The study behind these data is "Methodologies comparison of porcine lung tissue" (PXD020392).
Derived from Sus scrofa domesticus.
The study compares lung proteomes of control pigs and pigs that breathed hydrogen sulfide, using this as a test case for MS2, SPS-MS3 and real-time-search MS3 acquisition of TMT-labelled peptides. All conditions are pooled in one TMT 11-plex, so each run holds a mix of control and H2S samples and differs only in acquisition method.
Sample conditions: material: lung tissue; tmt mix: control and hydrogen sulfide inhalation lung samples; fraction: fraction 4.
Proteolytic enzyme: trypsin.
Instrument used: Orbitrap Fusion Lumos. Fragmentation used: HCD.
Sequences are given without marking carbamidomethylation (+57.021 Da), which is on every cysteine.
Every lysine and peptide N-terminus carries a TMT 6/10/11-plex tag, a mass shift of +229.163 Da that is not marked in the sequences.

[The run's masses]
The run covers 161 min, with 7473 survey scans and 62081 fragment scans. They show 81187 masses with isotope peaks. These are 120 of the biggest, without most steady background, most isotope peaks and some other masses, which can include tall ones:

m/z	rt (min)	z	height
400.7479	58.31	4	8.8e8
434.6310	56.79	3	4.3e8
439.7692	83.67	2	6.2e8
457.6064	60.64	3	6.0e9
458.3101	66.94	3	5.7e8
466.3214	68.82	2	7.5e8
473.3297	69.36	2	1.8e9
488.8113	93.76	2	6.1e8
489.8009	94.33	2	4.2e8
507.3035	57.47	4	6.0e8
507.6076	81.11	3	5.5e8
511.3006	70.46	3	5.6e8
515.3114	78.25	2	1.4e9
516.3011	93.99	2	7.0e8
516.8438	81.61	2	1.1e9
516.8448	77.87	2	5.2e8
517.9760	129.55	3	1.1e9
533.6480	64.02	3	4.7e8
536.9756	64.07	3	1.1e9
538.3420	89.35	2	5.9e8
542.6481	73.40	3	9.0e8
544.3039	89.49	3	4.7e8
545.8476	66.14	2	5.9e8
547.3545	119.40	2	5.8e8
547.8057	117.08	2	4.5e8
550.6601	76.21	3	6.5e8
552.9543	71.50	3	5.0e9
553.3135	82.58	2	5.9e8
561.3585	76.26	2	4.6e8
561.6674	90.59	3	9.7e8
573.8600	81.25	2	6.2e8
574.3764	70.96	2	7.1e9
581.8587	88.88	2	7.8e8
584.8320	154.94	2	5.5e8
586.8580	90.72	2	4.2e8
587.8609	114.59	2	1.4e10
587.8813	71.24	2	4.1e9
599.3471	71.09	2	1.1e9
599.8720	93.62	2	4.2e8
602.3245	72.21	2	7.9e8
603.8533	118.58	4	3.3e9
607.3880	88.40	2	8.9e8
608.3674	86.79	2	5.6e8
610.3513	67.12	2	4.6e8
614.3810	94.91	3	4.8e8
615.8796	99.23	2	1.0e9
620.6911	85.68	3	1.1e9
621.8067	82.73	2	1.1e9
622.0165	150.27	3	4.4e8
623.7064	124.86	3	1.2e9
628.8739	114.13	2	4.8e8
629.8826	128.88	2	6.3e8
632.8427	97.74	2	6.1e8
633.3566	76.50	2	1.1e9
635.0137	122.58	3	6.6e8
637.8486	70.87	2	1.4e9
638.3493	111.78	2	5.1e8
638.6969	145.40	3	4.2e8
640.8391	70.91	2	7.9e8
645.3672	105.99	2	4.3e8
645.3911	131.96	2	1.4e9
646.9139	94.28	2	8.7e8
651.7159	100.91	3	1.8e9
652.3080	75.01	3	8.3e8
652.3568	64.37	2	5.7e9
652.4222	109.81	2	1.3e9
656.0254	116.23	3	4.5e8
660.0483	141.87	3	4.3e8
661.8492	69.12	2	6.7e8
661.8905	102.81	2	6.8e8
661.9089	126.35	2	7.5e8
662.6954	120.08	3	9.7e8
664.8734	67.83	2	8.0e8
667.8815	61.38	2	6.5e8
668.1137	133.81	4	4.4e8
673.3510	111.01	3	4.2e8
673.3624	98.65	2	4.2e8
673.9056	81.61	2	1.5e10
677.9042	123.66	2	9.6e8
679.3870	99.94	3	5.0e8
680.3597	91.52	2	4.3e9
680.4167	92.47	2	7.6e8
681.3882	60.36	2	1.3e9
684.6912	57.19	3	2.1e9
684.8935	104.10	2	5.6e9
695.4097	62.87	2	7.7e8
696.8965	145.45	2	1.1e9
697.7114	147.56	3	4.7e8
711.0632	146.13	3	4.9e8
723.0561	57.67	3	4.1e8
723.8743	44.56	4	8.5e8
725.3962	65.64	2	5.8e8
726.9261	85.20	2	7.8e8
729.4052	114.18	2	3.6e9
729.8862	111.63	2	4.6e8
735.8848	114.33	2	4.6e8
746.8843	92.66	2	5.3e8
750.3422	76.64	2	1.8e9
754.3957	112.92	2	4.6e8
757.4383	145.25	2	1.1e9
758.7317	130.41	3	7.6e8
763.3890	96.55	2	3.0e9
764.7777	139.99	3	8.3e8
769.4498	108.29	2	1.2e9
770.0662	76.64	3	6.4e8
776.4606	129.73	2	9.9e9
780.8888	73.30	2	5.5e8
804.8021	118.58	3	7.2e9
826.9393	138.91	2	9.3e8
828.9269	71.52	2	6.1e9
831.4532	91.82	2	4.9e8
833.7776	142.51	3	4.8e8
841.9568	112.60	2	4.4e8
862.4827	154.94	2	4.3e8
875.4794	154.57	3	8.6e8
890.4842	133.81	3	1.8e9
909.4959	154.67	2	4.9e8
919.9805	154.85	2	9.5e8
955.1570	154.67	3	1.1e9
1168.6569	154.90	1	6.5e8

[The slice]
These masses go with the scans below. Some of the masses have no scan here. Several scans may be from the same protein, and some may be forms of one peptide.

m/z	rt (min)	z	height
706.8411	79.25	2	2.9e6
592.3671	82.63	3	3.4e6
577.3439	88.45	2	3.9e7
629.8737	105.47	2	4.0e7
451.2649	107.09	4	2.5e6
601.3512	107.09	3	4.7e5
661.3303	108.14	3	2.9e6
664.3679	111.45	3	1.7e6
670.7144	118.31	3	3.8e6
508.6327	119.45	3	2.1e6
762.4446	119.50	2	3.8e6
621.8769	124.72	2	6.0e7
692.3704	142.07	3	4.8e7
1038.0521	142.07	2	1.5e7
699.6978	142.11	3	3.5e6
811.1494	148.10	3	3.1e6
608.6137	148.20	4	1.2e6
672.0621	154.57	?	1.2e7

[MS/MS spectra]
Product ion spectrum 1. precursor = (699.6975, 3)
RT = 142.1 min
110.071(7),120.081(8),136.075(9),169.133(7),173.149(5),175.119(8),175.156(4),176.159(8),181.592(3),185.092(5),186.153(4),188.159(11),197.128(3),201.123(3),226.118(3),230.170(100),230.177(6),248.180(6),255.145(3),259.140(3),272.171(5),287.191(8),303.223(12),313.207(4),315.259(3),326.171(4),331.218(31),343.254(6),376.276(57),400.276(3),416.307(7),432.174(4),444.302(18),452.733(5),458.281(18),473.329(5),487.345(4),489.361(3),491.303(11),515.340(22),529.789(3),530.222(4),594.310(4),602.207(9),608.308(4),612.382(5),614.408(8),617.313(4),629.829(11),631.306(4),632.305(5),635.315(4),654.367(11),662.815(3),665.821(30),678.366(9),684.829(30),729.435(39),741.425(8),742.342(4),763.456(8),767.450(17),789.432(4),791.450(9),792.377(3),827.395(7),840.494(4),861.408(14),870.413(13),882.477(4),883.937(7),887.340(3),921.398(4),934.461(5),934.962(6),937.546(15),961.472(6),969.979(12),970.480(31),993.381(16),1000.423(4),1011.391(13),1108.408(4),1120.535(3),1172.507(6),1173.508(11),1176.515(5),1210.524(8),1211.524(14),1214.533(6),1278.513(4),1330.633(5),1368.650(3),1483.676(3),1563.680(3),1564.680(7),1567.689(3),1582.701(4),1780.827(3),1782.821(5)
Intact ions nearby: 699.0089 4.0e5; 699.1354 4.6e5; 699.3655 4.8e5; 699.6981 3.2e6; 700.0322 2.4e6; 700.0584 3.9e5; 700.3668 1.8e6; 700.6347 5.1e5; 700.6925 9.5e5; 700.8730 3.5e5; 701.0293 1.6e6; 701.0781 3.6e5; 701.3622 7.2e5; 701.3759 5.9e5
Peak assignments: 376.28 = y1, 491.30 = y2, 654.37 = y3, 767.45 = y4, 882.48 = y5, 1120.54 = y7, 1368.65 = y9, 684.83 = y9++, 1483.68 = y10, 742.34 = y10++, 827.40 = y12++, 883.94 = y13++, 331.22 = b1, 444.30 = b2, 515.34 = b3, 614.41 = b4, 729.44 = b5, 1330.63 = b10, 303.22 = a1, 416.31 = a2, 487.35 = a3, 120.08 = Imm-F, 136.08 = Imm-Y, 230.17 = tag ion
Proposed peptide: TIAVDFTSEDIYDK with a sodium ion in place of a proton (+21.982 Da); the site is not settled 90%

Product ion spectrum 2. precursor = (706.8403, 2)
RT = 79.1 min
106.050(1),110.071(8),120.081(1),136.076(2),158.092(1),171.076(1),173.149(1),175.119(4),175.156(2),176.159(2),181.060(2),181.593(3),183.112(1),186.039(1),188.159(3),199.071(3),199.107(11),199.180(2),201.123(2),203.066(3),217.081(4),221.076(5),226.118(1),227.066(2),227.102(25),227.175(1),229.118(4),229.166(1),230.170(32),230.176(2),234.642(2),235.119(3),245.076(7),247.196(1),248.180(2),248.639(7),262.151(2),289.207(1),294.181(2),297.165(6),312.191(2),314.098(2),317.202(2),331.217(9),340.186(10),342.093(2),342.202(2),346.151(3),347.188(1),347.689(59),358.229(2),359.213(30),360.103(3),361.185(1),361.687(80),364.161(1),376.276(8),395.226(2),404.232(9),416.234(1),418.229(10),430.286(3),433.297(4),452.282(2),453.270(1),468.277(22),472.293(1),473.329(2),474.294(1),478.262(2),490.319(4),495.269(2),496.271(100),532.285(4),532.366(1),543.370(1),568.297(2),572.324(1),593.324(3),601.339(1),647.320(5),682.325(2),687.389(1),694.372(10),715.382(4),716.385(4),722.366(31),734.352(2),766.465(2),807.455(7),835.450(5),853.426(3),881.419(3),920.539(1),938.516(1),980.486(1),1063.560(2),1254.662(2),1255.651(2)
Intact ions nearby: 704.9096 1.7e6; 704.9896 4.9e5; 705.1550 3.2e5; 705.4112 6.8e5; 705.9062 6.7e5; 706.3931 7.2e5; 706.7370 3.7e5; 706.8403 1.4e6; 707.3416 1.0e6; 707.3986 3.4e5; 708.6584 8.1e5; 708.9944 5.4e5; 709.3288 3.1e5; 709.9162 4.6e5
Peak assignments: 106.05 = y1, 221.08 = y2, 359.21 = b1, 496.27 = b2, 593.32 = b3, 722.37 = b4, 835.45 = b5, 418.23 = b5++, 1063.56 = b7, 532.29 = b7++, 203.07 = y2-H2O, 478.26 = b2-H2O, 331.22 = a1, 468.28 = a2, 694.37 = a4, 807.46 = a5, 340.19 = internal PEI, 342.09 = internal DED-H2O, 342.20 = internal ILD, 346.15 = internal HPE-H2O, 360.10 = internal DED, 364.16 = internal HPE, 453.27 = internal PEIL, 568.30 = internal PEILD, 110.07 = Imm-H, 230.17 = tag ion
Proposed peptide: EHPEILDEDS 99%

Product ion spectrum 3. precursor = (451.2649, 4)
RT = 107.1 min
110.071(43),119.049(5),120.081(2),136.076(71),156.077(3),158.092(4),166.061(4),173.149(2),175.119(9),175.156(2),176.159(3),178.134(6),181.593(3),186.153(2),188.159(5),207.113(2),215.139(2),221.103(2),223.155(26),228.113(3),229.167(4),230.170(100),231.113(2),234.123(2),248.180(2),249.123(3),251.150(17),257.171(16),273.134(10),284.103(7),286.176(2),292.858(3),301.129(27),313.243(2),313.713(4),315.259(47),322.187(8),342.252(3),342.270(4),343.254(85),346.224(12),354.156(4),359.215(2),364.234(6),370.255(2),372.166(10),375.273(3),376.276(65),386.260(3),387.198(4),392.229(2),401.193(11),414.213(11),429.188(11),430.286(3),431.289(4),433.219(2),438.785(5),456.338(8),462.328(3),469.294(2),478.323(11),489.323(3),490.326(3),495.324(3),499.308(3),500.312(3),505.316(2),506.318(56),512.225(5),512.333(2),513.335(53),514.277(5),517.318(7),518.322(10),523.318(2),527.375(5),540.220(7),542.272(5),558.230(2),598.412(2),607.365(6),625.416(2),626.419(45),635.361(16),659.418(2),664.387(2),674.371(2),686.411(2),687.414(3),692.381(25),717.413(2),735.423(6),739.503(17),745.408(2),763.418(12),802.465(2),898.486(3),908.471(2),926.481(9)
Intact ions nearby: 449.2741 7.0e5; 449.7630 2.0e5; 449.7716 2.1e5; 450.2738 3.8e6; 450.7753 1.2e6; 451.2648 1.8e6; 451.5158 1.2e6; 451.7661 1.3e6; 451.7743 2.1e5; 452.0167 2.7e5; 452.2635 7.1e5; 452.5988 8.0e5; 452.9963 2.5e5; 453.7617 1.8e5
Peak assignments: 376.28 = y1, 513.34 = y2, 257.17 = y2++, 626.42 = y3, 313.71 = y3++, 739.50 = y4, 370.26 = y4++, 438.79 = y5++, 292.86 = y5+++, 343.25 = b1, 506.32 = b2, 635.36 = b3, 692.38 = b4, 763.42 = b5, 926.48 = b6, 495.32 = y2-H2O, 674.37 = b4-H2O, 745.41 = b5-H2O, 908.47 = b6-H2O, 315.26 = a1, 478.32 = a2, 607.37 = a3, 664.39 = a4, 735.42 = a5, 898.49 = a6, 223.16 = internal HI-CO, 251.15 = internal HI, 273.13 = internal YH-CO, 301.13 = internal YH, 364.23 = internal HIL, 372.17 = internal AYH, 414.21 = internal YHI, 429.19 = internal GAYH, 110.07 = Imm-H, 136.08 = Imm-Y, 230.17 = tag ion
Proposed peptide: IYEGAYHILHK 99%

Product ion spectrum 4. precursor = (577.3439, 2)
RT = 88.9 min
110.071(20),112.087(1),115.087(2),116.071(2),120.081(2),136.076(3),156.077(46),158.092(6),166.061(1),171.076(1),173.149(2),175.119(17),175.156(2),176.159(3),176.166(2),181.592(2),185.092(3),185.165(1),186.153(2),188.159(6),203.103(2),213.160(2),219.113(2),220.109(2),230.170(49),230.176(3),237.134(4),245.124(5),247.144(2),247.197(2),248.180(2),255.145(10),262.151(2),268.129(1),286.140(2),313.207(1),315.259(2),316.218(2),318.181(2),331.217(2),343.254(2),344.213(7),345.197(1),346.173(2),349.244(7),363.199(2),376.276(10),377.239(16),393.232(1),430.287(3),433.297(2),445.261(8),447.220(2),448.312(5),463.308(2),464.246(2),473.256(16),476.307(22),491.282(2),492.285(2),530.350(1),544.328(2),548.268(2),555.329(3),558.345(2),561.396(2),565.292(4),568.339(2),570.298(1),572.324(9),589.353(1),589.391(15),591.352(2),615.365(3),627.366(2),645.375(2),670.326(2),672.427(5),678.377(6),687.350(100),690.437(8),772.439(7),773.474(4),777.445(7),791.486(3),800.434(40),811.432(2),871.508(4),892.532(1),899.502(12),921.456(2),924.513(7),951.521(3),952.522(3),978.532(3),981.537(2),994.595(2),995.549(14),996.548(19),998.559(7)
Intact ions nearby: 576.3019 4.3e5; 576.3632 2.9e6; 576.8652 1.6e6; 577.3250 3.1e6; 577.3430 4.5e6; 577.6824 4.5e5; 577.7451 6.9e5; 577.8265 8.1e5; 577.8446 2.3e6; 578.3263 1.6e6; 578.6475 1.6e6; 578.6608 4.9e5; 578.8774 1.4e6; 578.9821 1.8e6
Peak assignments: 175.12 = y1, 262.15 = y2, 363.20 = y3, 464.25 = y4, 565.29 = y5, 678.38 = y6, 777.45 = y7, 377.24 = b1, 476.31 = b2, 589.39 = b3, 690.44 = b4, 791.49 = b5, 892.53 = b6, 158.09 = y1-NH3, 245.12 = y2-NH3, 346.17 = y3-NH3, 447.22 = y4-NH3, 548.27 = y5-NH3, 672.43 = b4-H2O, 773.47 = b5-H2O, 349.24 = a1, 448.31 = a2, 561.40 = a3, 568.34 = p-H2O++, 112.09 = Imm-R-NH3, 120.08 = Imm-F, 230.17 = tag ion
Proposed peptide: FVITTTSR 99%

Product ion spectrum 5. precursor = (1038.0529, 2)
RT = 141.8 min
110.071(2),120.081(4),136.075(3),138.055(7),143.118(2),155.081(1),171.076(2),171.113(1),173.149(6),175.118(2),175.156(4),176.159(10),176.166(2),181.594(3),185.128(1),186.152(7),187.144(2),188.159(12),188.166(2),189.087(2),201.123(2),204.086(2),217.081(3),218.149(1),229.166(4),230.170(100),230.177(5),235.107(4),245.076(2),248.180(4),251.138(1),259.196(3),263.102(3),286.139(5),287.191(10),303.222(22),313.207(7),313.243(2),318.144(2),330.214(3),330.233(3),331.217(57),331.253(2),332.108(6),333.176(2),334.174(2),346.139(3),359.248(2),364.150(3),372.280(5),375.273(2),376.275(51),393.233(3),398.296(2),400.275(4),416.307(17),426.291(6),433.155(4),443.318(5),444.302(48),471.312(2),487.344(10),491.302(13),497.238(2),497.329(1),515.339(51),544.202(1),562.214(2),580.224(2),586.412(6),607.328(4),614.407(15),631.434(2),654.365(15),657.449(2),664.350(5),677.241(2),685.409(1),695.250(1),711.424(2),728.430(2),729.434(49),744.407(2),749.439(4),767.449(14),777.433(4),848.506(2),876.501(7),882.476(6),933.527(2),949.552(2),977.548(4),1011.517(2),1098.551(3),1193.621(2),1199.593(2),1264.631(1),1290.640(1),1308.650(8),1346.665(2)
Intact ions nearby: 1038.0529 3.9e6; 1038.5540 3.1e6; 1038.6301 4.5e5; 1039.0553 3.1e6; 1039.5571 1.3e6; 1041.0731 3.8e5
Relative to scan 1, the neutral mass is about 21.98 Da lighter. The peaks in common include scan 1's b3, b4, b5, y1, y2, y3, y4 and y5. Shifted by that mass: scan 1's b10 to 1308.65, y7 to 1098.55, y9 to 1346.67.
Peak assignments: 376.28 = y1, 491.30 = y2, 654.37 = y3, 767.45 = y4, 882.48 = y5, 1011.52 = y6, 1098.55 = y7, 1199.59 = y8, 1346.67 = y9, 331.22 = b1, 444.30 = b2, 515.34 = b3, 614.41 = b4, 729.43 = b5, 876.50 = b6, 977.55 = b7, 1193.62 = b9, 1308.65 = b10, 359.25 = y1-NH3, 749.44 = y4-H2O, 426.29 = b2-H2O, 497.33 = b3-H2O, 711.42 = b5-H2O, 1290.64 = b10-H2O, 303.22 = a1, 416.31 = a2, 487.34 = a3, 586.41 = a4, 848.51 = a6, 949.55 = a7, 143.12 = internal AV-CO, 171.08 = internal TS-H2O, 171.11 = internal AV, 185.13 = internal IA, 189.09 = internal TS, 217.08 = internal SE, 235.11 = internal DF-CO, 245.08 = internal ED, 263.10 = internal DF, 286.14 = internal AVD, 332.11 = internal SED, 346.14 = internal DFT-H2O, 364.15 = internal DFT, 433.16 = internal TSED, 120.08 = Imm-F, 136.08 = Imm-Y, 230.17 = tag ion
Proposed peptide: TIAVDFTSEDIYDK 99%

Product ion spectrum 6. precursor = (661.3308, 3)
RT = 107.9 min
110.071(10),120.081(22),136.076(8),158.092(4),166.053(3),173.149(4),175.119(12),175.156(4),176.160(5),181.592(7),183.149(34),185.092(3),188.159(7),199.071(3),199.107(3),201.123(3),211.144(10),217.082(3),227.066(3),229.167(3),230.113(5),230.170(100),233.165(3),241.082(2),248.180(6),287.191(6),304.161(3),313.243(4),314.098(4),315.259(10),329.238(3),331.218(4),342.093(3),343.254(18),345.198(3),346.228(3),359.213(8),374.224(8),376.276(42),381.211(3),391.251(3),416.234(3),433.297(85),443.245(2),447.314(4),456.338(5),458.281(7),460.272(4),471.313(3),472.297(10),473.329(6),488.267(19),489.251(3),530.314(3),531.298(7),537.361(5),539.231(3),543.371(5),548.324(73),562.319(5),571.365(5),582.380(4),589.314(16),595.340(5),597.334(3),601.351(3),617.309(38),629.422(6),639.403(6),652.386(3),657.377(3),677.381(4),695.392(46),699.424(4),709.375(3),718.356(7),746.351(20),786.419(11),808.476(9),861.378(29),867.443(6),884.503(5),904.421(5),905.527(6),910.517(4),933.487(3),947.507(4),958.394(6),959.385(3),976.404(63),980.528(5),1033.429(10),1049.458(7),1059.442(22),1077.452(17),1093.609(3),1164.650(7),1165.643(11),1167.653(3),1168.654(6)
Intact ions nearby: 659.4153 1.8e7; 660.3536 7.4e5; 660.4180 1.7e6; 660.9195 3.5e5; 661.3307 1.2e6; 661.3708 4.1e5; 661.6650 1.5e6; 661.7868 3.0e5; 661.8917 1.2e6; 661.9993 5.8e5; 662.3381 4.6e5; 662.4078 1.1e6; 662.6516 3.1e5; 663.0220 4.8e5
Peak assignments: 376.28 = y1, 433.30 = y2, 548.32 = y3, 695.39 = y4, 808.48 = y5, 905.53 = y6, 287.19 = b1, 374.22 = b2, 488.27 = b3, 617.31 = b4, 746.35 = b5, 861.38 = b6, 976.40 = b7, 1077.45 = b8, 530.31 = y3-H2O, 531.30 = y3-NH3, 677.38 = y4-H2O, 958.39 = b7-H2O, 959.39 = b7-NH3, 1059.44 = b8-H2O, 346.23 = a2, 460.27 = a3, 589.31 = a4, 718.36 = a5, 1049.46 = a8, 183.15 = internal PL-CO, 199.07 = internal DT-H2O, 199.11 = internal TP, 211.14 = internal PL, 217.08 = internal DT, 120.08 = Imm-F, 230.17 = tag ion
Proposed peptide: GSNEEDDTPLFN[Deamidated]GK 99%

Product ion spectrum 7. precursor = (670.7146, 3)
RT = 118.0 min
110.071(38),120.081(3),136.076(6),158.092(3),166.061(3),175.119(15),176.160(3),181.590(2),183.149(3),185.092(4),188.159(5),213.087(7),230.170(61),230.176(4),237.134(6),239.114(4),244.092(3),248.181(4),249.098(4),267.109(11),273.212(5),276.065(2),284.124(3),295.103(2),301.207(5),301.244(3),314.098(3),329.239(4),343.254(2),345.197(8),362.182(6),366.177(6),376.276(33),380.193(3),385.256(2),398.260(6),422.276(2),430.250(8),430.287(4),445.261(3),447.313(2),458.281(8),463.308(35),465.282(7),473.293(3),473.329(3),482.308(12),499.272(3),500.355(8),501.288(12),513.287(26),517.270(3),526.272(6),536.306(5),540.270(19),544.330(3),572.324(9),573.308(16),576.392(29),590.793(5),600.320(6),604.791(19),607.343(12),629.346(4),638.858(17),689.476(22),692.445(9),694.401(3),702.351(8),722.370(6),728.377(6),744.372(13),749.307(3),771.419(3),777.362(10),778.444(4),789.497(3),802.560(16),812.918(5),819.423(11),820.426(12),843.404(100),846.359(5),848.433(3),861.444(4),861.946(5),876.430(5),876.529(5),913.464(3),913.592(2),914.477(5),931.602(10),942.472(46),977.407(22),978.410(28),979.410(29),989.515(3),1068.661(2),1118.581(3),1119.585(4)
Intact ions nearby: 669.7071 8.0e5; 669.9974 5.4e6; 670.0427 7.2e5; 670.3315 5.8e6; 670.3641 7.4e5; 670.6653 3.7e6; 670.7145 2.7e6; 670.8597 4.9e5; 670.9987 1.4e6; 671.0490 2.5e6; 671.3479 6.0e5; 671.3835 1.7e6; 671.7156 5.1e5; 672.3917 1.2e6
Peak assignments: 376.28 = y1, 463.31 = y2, 576.39 = y3, 689.48 = y4, 802.56 = y5, 931.60 = y6, 1068.66 = y7, 398.26 = b2, 513.29 = b3, 600.32 = b4, 728.38 = b5, 843.40 = b6, 942.47 = b7, 540.27 = b8++, 604.79 = b9++, 913.59 = y6-H2O, 572.32 = a4, 914.48 = a7, 237.13 = internal VH, 239.11 = internal HE-CO, 244.09 = internal QD, 249.10 = internal HE-H2O, 267.11 = internal HE, 362.18 = internal HEL-H2O, 366.18 = internal VHE, 380.19 = internal HEL, 110.07 = Imm-H, 230.17 = tag ion
Proposed peptide: PADSQDVHELLLSK 99%

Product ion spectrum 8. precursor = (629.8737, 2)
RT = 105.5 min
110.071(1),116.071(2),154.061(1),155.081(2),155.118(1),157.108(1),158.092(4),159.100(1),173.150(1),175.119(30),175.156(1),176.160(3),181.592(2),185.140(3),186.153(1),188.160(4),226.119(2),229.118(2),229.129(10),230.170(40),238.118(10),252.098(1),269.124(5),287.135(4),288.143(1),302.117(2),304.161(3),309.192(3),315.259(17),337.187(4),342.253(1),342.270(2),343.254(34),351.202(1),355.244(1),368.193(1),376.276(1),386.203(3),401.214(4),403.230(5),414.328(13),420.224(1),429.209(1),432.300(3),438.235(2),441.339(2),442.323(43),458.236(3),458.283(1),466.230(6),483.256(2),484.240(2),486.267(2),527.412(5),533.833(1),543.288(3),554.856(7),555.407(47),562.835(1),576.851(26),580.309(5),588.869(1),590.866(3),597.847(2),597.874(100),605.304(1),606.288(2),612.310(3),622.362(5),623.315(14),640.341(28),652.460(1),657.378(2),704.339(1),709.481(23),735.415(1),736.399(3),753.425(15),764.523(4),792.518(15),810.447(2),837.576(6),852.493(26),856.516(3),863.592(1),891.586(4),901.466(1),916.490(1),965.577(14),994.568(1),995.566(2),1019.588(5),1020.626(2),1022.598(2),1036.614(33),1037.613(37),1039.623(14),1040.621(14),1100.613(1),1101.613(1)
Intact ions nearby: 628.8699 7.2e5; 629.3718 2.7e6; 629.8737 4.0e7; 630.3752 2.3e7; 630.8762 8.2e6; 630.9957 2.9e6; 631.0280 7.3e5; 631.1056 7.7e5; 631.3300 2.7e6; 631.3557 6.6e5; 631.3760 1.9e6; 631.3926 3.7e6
Peak assignments: 175.12 = y1, 304.16 = y2, 403.23 = y3, 704.34 = y6, 916.49 = y8, 343.25 = b1, 442.32 = b2, 555.41 = b3, 652.46 = b4, 709.48 = b5, 856.52 = b6, 157.11 = y1-H2O, 158.09 = y1-NH3, 287.14 = y2-NH3, 386.20 = y3-NH3, 486.27 = y4-CH4SO, 543.29 = y5-CH4SO, 640.34 = y6-CH4SO, 753.43 = y7-CH4SO, 852.49 = y8-CH4SO, 792.52 = b6-CH4SO, 891.59 = b7-CH4SO, 1020.63 = b8-CH4SO, 315.26 = a1, 414.33 = a2, 527.41 = a3, 597.87 = p-CH4SO++, 302.12 = internal PGM[Oxidation], 230.17 = tag ion
Proposed peptide: LVLPGM[Oxidation]VER 75% / IVLPGM[Oxidation]VER 20%

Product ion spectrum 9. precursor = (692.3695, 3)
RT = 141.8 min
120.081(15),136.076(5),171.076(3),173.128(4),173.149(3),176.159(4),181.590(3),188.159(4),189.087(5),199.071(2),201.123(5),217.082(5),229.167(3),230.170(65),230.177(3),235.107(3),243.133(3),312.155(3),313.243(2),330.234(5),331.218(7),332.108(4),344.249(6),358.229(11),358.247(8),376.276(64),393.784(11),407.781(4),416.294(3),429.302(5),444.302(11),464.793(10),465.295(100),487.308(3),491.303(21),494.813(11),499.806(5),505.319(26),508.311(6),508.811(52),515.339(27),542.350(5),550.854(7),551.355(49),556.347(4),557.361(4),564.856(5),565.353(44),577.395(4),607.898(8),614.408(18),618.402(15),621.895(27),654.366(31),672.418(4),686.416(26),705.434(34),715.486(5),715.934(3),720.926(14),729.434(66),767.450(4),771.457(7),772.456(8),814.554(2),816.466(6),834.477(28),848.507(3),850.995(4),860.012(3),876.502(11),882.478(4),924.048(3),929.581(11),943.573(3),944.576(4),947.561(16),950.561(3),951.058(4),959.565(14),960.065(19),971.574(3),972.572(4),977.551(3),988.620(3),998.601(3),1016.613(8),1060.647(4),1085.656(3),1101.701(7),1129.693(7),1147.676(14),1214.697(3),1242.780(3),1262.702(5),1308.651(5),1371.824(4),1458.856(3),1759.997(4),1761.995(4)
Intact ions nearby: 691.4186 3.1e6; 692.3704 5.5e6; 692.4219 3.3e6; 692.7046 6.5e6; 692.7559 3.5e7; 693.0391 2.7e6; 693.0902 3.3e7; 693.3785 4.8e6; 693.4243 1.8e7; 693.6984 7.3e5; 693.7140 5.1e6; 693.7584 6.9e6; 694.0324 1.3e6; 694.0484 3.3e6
The same neutral mass as scan 5, at another charge and at about the same time. Shared peaks include that scan's b6, b7, b10, y1, y2, y3, y4 and y5.
Peak assignments: 376.28 = y1, 491.30 = y2, 654.37 = y3, 767.45 = y4, 882.48 = y5, 331.22 = b1, 444.30 = b2, 515.34 = b3, 614.41 = b4, 729.43 = b5, 876.50 = b6, 977.55 = b7, 1308.65 = b10, 848.51 = a6, 332.11 = internal SED, 120.08 = Imm-F, 136.08 = Imm-Y, 230.17 = tag ion
Proposed peptide: TIAVDFTSEDIYDK 99%
Likely also present: QKVDSLLESLEK (3+), giving 505.32 = y2, 618.40 = y3, 705.43 = y4, 715.49 = b2, 814.55 = b3, 834.48 = y5, 929.58 = b4, 947.56 = y6, 1016.61 = b5, 1060.65 = y7, 1129.69 = b6, 1147.68 = y8, 1242.78 = b7, 1262.70 = y9, 1371.82 = b8, 1458.86 = b9

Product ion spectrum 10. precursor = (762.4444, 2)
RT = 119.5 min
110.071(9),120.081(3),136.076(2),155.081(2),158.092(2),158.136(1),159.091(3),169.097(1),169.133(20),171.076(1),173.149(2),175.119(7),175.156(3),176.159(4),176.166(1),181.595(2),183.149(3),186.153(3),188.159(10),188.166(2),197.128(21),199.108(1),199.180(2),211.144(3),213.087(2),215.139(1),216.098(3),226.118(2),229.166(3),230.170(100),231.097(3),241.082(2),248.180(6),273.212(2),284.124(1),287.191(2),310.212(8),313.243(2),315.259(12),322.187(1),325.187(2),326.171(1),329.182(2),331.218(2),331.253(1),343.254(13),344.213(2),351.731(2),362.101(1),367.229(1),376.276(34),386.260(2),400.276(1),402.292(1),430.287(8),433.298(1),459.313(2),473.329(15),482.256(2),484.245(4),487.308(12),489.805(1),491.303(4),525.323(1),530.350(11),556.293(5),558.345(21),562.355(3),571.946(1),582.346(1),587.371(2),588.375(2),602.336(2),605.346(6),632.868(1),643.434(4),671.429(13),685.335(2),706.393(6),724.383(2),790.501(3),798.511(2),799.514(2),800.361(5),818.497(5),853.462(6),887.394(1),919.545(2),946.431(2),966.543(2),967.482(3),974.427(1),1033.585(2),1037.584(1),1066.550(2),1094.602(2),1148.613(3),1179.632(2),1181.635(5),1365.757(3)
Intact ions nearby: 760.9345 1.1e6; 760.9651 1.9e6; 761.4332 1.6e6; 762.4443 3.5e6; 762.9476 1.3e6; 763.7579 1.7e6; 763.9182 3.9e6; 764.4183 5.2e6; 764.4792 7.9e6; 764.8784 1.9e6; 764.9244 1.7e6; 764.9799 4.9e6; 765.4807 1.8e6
Peak assignments: 376.28 = y1, 491.30 = y2, 605.35 = y3, 706.39 = y4, 853.46 = y5, 966.54 = y6, 1037.58 = y7, 1094.60 = y8, 1181.64 = y9, 343.25 = b1, 430.29 = b2, 487.31 = b3, 558.35 = b4, 671.43 = b5, 818.50 = b6, 919.55 = b7, 1033.59 = b8, 1148.61 = b9, 315.26 = a1, 402.29 = a2, 459.31 = a3, 530.35 = a4, 643.43 = a5, 790.50 = a6, 216.10 = internal SGA, 329.18 = internal SGAL, 120.08 = Imm-F, 230.17 = tag ion
Proposed peptide: ISGALFTNDK 99%

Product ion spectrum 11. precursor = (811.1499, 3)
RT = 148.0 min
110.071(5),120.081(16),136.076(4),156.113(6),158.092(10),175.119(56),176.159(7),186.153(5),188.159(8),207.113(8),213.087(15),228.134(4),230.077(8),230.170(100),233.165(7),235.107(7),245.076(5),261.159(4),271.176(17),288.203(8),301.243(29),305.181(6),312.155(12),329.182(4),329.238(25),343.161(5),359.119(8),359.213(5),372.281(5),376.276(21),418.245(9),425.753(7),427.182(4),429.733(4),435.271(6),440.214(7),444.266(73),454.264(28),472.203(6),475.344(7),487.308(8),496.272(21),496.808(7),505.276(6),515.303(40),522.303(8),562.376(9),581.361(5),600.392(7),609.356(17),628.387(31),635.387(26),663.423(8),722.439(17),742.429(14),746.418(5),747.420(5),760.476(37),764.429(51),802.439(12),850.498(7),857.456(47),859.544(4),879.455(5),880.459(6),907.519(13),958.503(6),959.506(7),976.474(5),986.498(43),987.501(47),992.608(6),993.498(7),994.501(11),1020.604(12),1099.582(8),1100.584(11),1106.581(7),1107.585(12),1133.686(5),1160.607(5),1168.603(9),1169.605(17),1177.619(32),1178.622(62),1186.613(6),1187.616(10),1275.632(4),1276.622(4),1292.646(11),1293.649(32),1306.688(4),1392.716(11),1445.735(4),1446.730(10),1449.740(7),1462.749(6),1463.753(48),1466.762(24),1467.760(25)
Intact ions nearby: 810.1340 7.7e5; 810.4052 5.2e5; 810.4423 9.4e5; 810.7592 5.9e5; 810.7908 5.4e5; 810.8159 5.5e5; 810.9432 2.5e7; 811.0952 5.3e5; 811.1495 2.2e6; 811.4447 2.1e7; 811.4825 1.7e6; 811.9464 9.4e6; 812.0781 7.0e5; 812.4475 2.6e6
Peak assignments: 376.28 = y1, 475.34 = y2, 562.38 = y3, 663.42 = y4, 760.48 = y5, 859.54 = y6, 359.21 = b1, 496.27 = b2, 609.36 = b3, 305.18 = b3++, 722.44 = b4, 850.50 = b5, 425.75 = b5++, 907.52 = b6, 454.26 = b6++, 1020.60 = b7, 1133.69 = b8, 581.36 = a3, 992.61 = a7, 110.07 = Imm-H, 230.17 = tag ion
Proposed peptide: EHLLQGLLPDVQVPTSVK 99%
Likely also present: VDALNDEISFLR (2+), giving 175.12 = y1, 288.20 = y2, 435.27 = y3, 444.27 = b2, 515.30 = b3, 522.30 = y4, 628.39 = b4, 635.39 = y5, 742.43 = b5, 764.43 = y6, 857.46 = b6, 879.46 = y7, 986.50 = b7, 993.50 = y8, 1099.58 = b8, 1106.58 = y9, 1177.62 = y10, 1186.61 = b9, 1292.65 = y11

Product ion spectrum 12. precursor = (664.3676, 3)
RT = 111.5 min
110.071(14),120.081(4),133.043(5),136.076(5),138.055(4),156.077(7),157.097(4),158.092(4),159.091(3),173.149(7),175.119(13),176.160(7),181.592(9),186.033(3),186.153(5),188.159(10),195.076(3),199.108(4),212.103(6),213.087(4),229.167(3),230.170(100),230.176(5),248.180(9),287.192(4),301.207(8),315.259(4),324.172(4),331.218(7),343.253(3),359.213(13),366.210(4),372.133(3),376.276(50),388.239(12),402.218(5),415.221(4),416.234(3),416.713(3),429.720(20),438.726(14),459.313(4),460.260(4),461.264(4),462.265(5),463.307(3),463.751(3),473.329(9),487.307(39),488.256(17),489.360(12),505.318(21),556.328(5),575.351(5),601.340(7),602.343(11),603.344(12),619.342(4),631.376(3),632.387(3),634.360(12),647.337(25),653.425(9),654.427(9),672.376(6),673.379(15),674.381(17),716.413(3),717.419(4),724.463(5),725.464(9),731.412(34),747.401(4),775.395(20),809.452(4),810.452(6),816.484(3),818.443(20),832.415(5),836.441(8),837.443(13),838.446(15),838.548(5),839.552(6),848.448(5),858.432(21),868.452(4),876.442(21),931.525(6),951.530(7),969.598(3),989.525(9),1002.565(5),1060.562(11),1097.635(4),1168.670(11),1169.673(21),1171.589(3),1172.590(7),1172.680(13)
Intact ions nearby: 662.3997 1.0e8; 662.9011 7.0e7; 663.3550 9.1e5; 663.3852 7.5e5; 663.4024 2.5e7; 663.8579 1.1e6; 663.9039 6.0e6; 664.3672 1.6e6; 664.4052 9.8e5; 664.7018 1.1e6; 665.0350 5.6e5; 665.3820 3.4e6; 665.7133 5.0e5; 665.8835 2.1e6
Peak assignments: 376.28 = y1, 505.32 = y2, 634.36 = y3, 731.41 = y4, 366.21 = y4++, 818.44 = y5, 931.53 = y6, 1002.57 = y7, 301.21 = b1, 388.24 = b2, 487.31 = b3, 647.34 = b4, 775.40 = b5, 876.44 = b6, 989.53 = b7, 1060.56 = b8, 1097.64 = y8-H2O, 858.43 = b6-H2O, 459.31 = a3, 619.34 = a4, 747.40 = a5, 848.45 = a6, 133.04 = Imm-C(cam), 230.17 = tag ion
Proposed peptide: ASVCQTLAISPEEK 99%

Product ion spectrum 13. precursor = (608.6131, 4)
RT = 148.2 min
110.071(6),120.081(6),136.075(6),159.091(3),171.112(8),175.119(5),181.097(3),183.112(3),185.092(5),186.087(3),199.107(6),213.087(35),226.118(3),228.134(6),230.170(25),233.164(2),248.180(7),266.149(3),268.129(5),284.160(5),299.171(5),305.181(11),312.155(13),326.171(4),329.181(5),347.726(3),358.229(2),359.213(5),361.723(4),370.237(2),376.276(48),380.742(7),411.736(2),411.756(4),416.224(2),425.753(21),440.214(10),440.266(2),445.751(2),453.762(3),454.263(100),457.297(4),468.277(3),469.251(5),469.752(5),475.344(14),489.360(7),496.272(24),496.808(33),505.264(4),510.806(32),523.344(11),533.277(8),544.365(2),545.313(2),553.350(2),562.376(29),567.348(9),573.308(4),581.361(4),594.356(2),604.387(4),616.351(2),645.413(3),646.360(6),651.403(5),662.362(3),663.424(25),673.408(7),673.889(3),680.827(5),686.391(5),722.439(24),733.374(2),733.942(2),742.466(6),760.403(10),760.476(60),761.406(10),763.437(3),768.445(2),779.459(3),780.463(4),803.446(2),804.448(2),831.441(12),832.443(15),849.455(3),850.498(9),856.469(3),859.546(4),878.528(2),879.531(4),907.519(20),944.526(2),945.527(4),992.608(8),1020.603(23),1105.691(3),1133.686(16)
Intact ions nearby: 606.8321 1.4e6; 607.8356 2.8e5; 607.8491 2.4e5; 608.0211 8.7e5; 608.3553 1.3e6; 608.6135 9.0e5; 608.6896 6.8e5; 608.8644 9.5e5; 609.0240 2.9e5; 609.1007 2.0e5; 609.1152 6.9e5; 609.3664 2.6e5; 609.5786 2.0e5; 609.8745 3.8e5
Same neutral mass as scan 11, at another charge and at about the same time. Shared peaks include that scan's b7, b8, y1, y2, y3, y4, y5 and y6.
Peak assignments: 376.28 = y1, 475.34 = y2, 562.38 = y3, 663.42 = y4, 760.48 = y5, 380.74 = y5++, 859.55 = y6, 359.21 = b1, 496.27 = b2, 305.18 = b3++, 722.44 = b4, 361.72 = b4++, 850.50 = b5, 425.75 = b5++, 907.52 = b6, 454.26 = b6++, 1020.60 = b7, 510.81 = b7++, 1133.69 = b8, 567.35 = b8++, 544.37 = y3-H2O, 645.41 = y4-H2O, 742.47 = y5-H2O, 445.75 = b6-NH3++, 468.28 = a2, 581.36 = a3, 992.61 = a7, 1105.69 = a8, 171.11 = internal GL, 181.10 = internal PT-H2O, 185.09 = internal PD-CO, 186.09 = internal QG, 199.11 = internal PT, 213.09 = internal PD, 228.13 = internal VQ, 299.17 = internal LQG, 312.16 = internal PDV, 326.17 = internal LPD, 440.21 = internal PDVQ, 110.07 = Imm-H, 230.17 = tag ion
Proposed peptide: EHLLQGLLPDVQVPTSVK 99%
Likely also present: SSELNAIVQQFK (3+), giving 523.34 = y2, 533.28 = b3, 646.36 = b4, 651.40 = y3, 760.40 = b5, 779.46 = y4, 831.44 = b6, 878.53 = y5, 944.53 = b7

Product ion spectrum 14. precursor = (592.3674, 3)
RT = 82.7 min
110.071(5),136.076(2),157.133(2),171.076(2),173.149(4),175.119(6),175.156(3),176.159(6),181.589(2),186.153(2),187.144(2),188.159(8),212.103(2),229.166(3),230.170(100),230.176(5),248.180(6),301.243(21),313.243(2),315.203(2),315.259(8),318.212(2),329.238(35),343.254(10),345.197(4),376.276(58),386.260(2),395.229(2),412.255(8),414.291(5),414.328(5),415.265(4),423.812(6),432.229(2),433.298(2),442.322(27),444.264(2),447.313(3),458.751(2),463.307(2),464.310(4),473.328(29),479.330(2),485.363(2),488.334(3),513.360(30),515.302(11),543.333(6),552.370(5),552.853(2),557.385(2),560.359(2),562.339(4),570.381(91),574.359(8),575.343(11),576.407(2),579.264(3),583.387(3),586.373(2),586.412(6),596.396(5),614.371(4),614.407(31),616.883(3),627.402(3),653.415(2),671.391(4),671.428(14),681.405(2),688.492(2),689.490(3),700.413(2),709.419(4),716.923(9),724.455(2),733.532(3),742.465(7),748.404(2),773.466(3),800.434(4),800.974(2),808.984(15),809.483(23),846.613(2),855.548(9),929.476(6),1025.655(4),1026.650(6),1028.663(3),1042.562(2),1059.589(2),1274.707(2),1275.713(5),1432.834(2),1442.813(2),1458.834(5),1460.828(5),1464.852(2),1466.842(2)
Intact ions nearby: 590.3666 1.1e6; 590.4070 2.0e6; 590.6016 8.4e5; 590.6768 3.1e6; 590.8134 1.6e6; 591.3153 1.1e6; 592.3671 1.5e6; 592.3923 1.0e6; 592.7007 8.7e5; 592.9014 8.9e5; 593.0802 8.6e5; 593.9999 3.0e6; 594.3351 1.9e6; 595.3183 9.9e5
Peak assignments: 376.28 = y1, 733.53 = y2, 846.61 = y3, 423.81 = y3++, 488.33 = y4++, 552.85 = y5++, 616.88 = y6++, 681.41 = y7++, 1432.83 = y8, 716.92 = y8++, 343.25 = b1, 414.29 = b2, 543.33 = b3, 671.39 = b4, 800.43 = b5, 929.48 = b6, 1042.56 = b7, 700.41 = b8++, 479.33 = y4-H2O++, 315.26 = a1, 230.17 = tag ion
Proposed peptide: IAEQEELKK 99%

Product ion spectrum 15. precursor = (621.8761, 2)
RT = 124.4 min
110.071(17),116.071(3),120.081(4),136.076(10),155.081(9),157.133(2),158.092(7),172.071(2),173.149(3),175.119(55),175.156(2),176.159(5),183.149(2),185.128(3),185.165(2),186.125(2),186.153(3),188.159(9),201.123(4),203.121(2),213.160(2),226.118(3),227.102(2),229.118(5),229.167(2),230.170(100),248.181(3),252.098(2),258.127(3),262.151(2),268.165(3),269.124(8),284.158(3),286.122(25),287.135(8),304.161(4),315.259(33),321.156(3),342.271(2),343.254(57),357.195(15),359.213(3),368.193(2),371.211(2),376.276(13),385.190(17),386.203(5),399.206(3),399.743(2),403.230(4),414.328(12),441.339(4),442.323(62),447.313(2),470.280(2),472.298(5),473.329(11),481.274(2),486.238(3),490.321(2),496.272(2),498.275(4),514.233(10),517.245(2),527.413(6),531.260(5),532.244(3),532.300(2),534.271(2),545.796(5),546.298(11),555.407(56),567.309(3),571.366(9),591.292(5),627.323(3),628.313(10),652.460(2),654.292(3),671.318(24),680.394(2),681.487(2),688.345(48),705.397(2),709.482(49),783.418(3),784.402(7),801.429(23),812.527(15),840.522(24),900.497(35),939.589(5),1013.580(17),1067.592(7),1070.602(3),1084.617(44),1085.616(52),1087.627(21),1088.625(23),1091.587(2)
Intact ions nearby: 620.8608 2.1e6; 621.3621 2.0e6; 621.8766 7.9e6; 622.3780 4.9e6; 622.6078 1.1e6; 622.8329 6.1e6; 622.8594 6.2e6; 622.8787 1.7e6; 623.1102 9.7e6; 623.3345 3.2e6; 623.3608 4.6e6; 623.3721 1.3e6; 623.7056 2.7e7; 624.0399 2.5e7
Peak assignments: 175.12 = y1, 304.16 = y2, 403.23 = y3, 534.27 = y4, 591.29 = y5, 688.35 = y6, 801.43 = y7, 900.50 = y8, 343.25 = b1, 442.32 = b2, 555.41 = b3, 652.46 = b4, 709.48 = b5, 840.52 = b6, 939.59 = b7, 158.09 = y1-NH3, 287.14 = y2-NH3, 386.20 = y3-NH3, 517.25 = y4-NH3, 671.32 = y6-NH3, 783.42 = y7-H2O, 784.40 = y7-NH3, 315.26 = a1, 414.33 = a2, 527.41 = a3, 681.49 = a5, 812.53 = a6, 155.08 = internal PG, 185.17 = internal VL-CO, 201.12 = internal VE-CO, 213.16 = internal VL, 229.12 = internal VE, 268.17 = internal LPG, 286.12 = internal PGM, 385.19 = internal PGMV, 399.21 = internal LPGM, 514.23 = internal PGMVE, 230.17 = tag ion
Proposed peptide: LVLPGMVER 75% / IVLPGMVER 20%

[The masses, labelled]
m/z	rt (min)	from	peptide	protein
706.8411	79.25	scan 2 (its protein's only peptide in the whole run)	EHPEILDEDS	THG1L (rests on one peptide)
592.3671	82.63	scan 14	IAEQEELKK	SMCHD1
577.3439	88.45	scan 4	FVITTTSR	SMCHD1
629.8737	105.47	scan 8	LVLPGM[Oxidation]VER (I or L uncertain)	HSD17B12
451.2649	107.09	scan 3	IYEGAYHILHK	MGLL
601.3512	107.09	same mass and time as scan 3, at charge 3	IYEGAYHILHK	MGLL
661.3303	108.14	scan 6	GSNEEDDTPLFN[Deamidated]GK	SMCHD1
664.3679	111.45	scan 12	ASVCQTLAISPEEK	SMCHD1
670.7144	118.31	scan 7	PADSQDVHELLLSK	SMCHD1
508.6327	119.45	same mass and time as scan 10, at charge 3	ISGALFTNDK	SMCHD1
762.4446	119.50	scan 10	ISGALFTNDK	SMCHD1
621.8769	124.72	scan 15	LVLPGMVER (I or L uncertain)	HSD17B12
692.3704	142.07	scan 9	TIAVDFTSEDIYDK	HSD17B12
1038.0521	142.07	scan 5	TIAVDFTSEDIYDK	HSD17B12
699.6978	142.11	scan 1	TIAVDFTSEDIYDK, carrying a sodium ion in place of a proton (+21.982 Da) at an undetermined site	HSD17B12
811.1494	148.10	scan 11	EHLLQGLLPDVQVPTSVK	SMCHD1
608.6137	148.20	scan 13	EHLLQGLLPDVQVPTSVK	SMCHD1
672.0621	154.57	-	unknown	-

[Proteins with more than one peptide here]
- Scans 1, 5, 8, 9 and 15: 2 peptides of Very-long-chain 3-oxoacyl-CoA reductase (HSD17B12, A0A4X1SHZ3). These scans cover residues 104-117 and 171-179 of its 312 residues.
- Scans 4, 6, 7, 10, 11, 12, 13 and 14: 7 peptides of Structural maintenance of chromosomes flexible hinge domain-containing protein 1 (SMCHD1, I3L5I4). These scans cover residues 55-76, 253-266, 506-515, 1099-1116, 1540-1553 and 1692-1700 of its 1997 residues.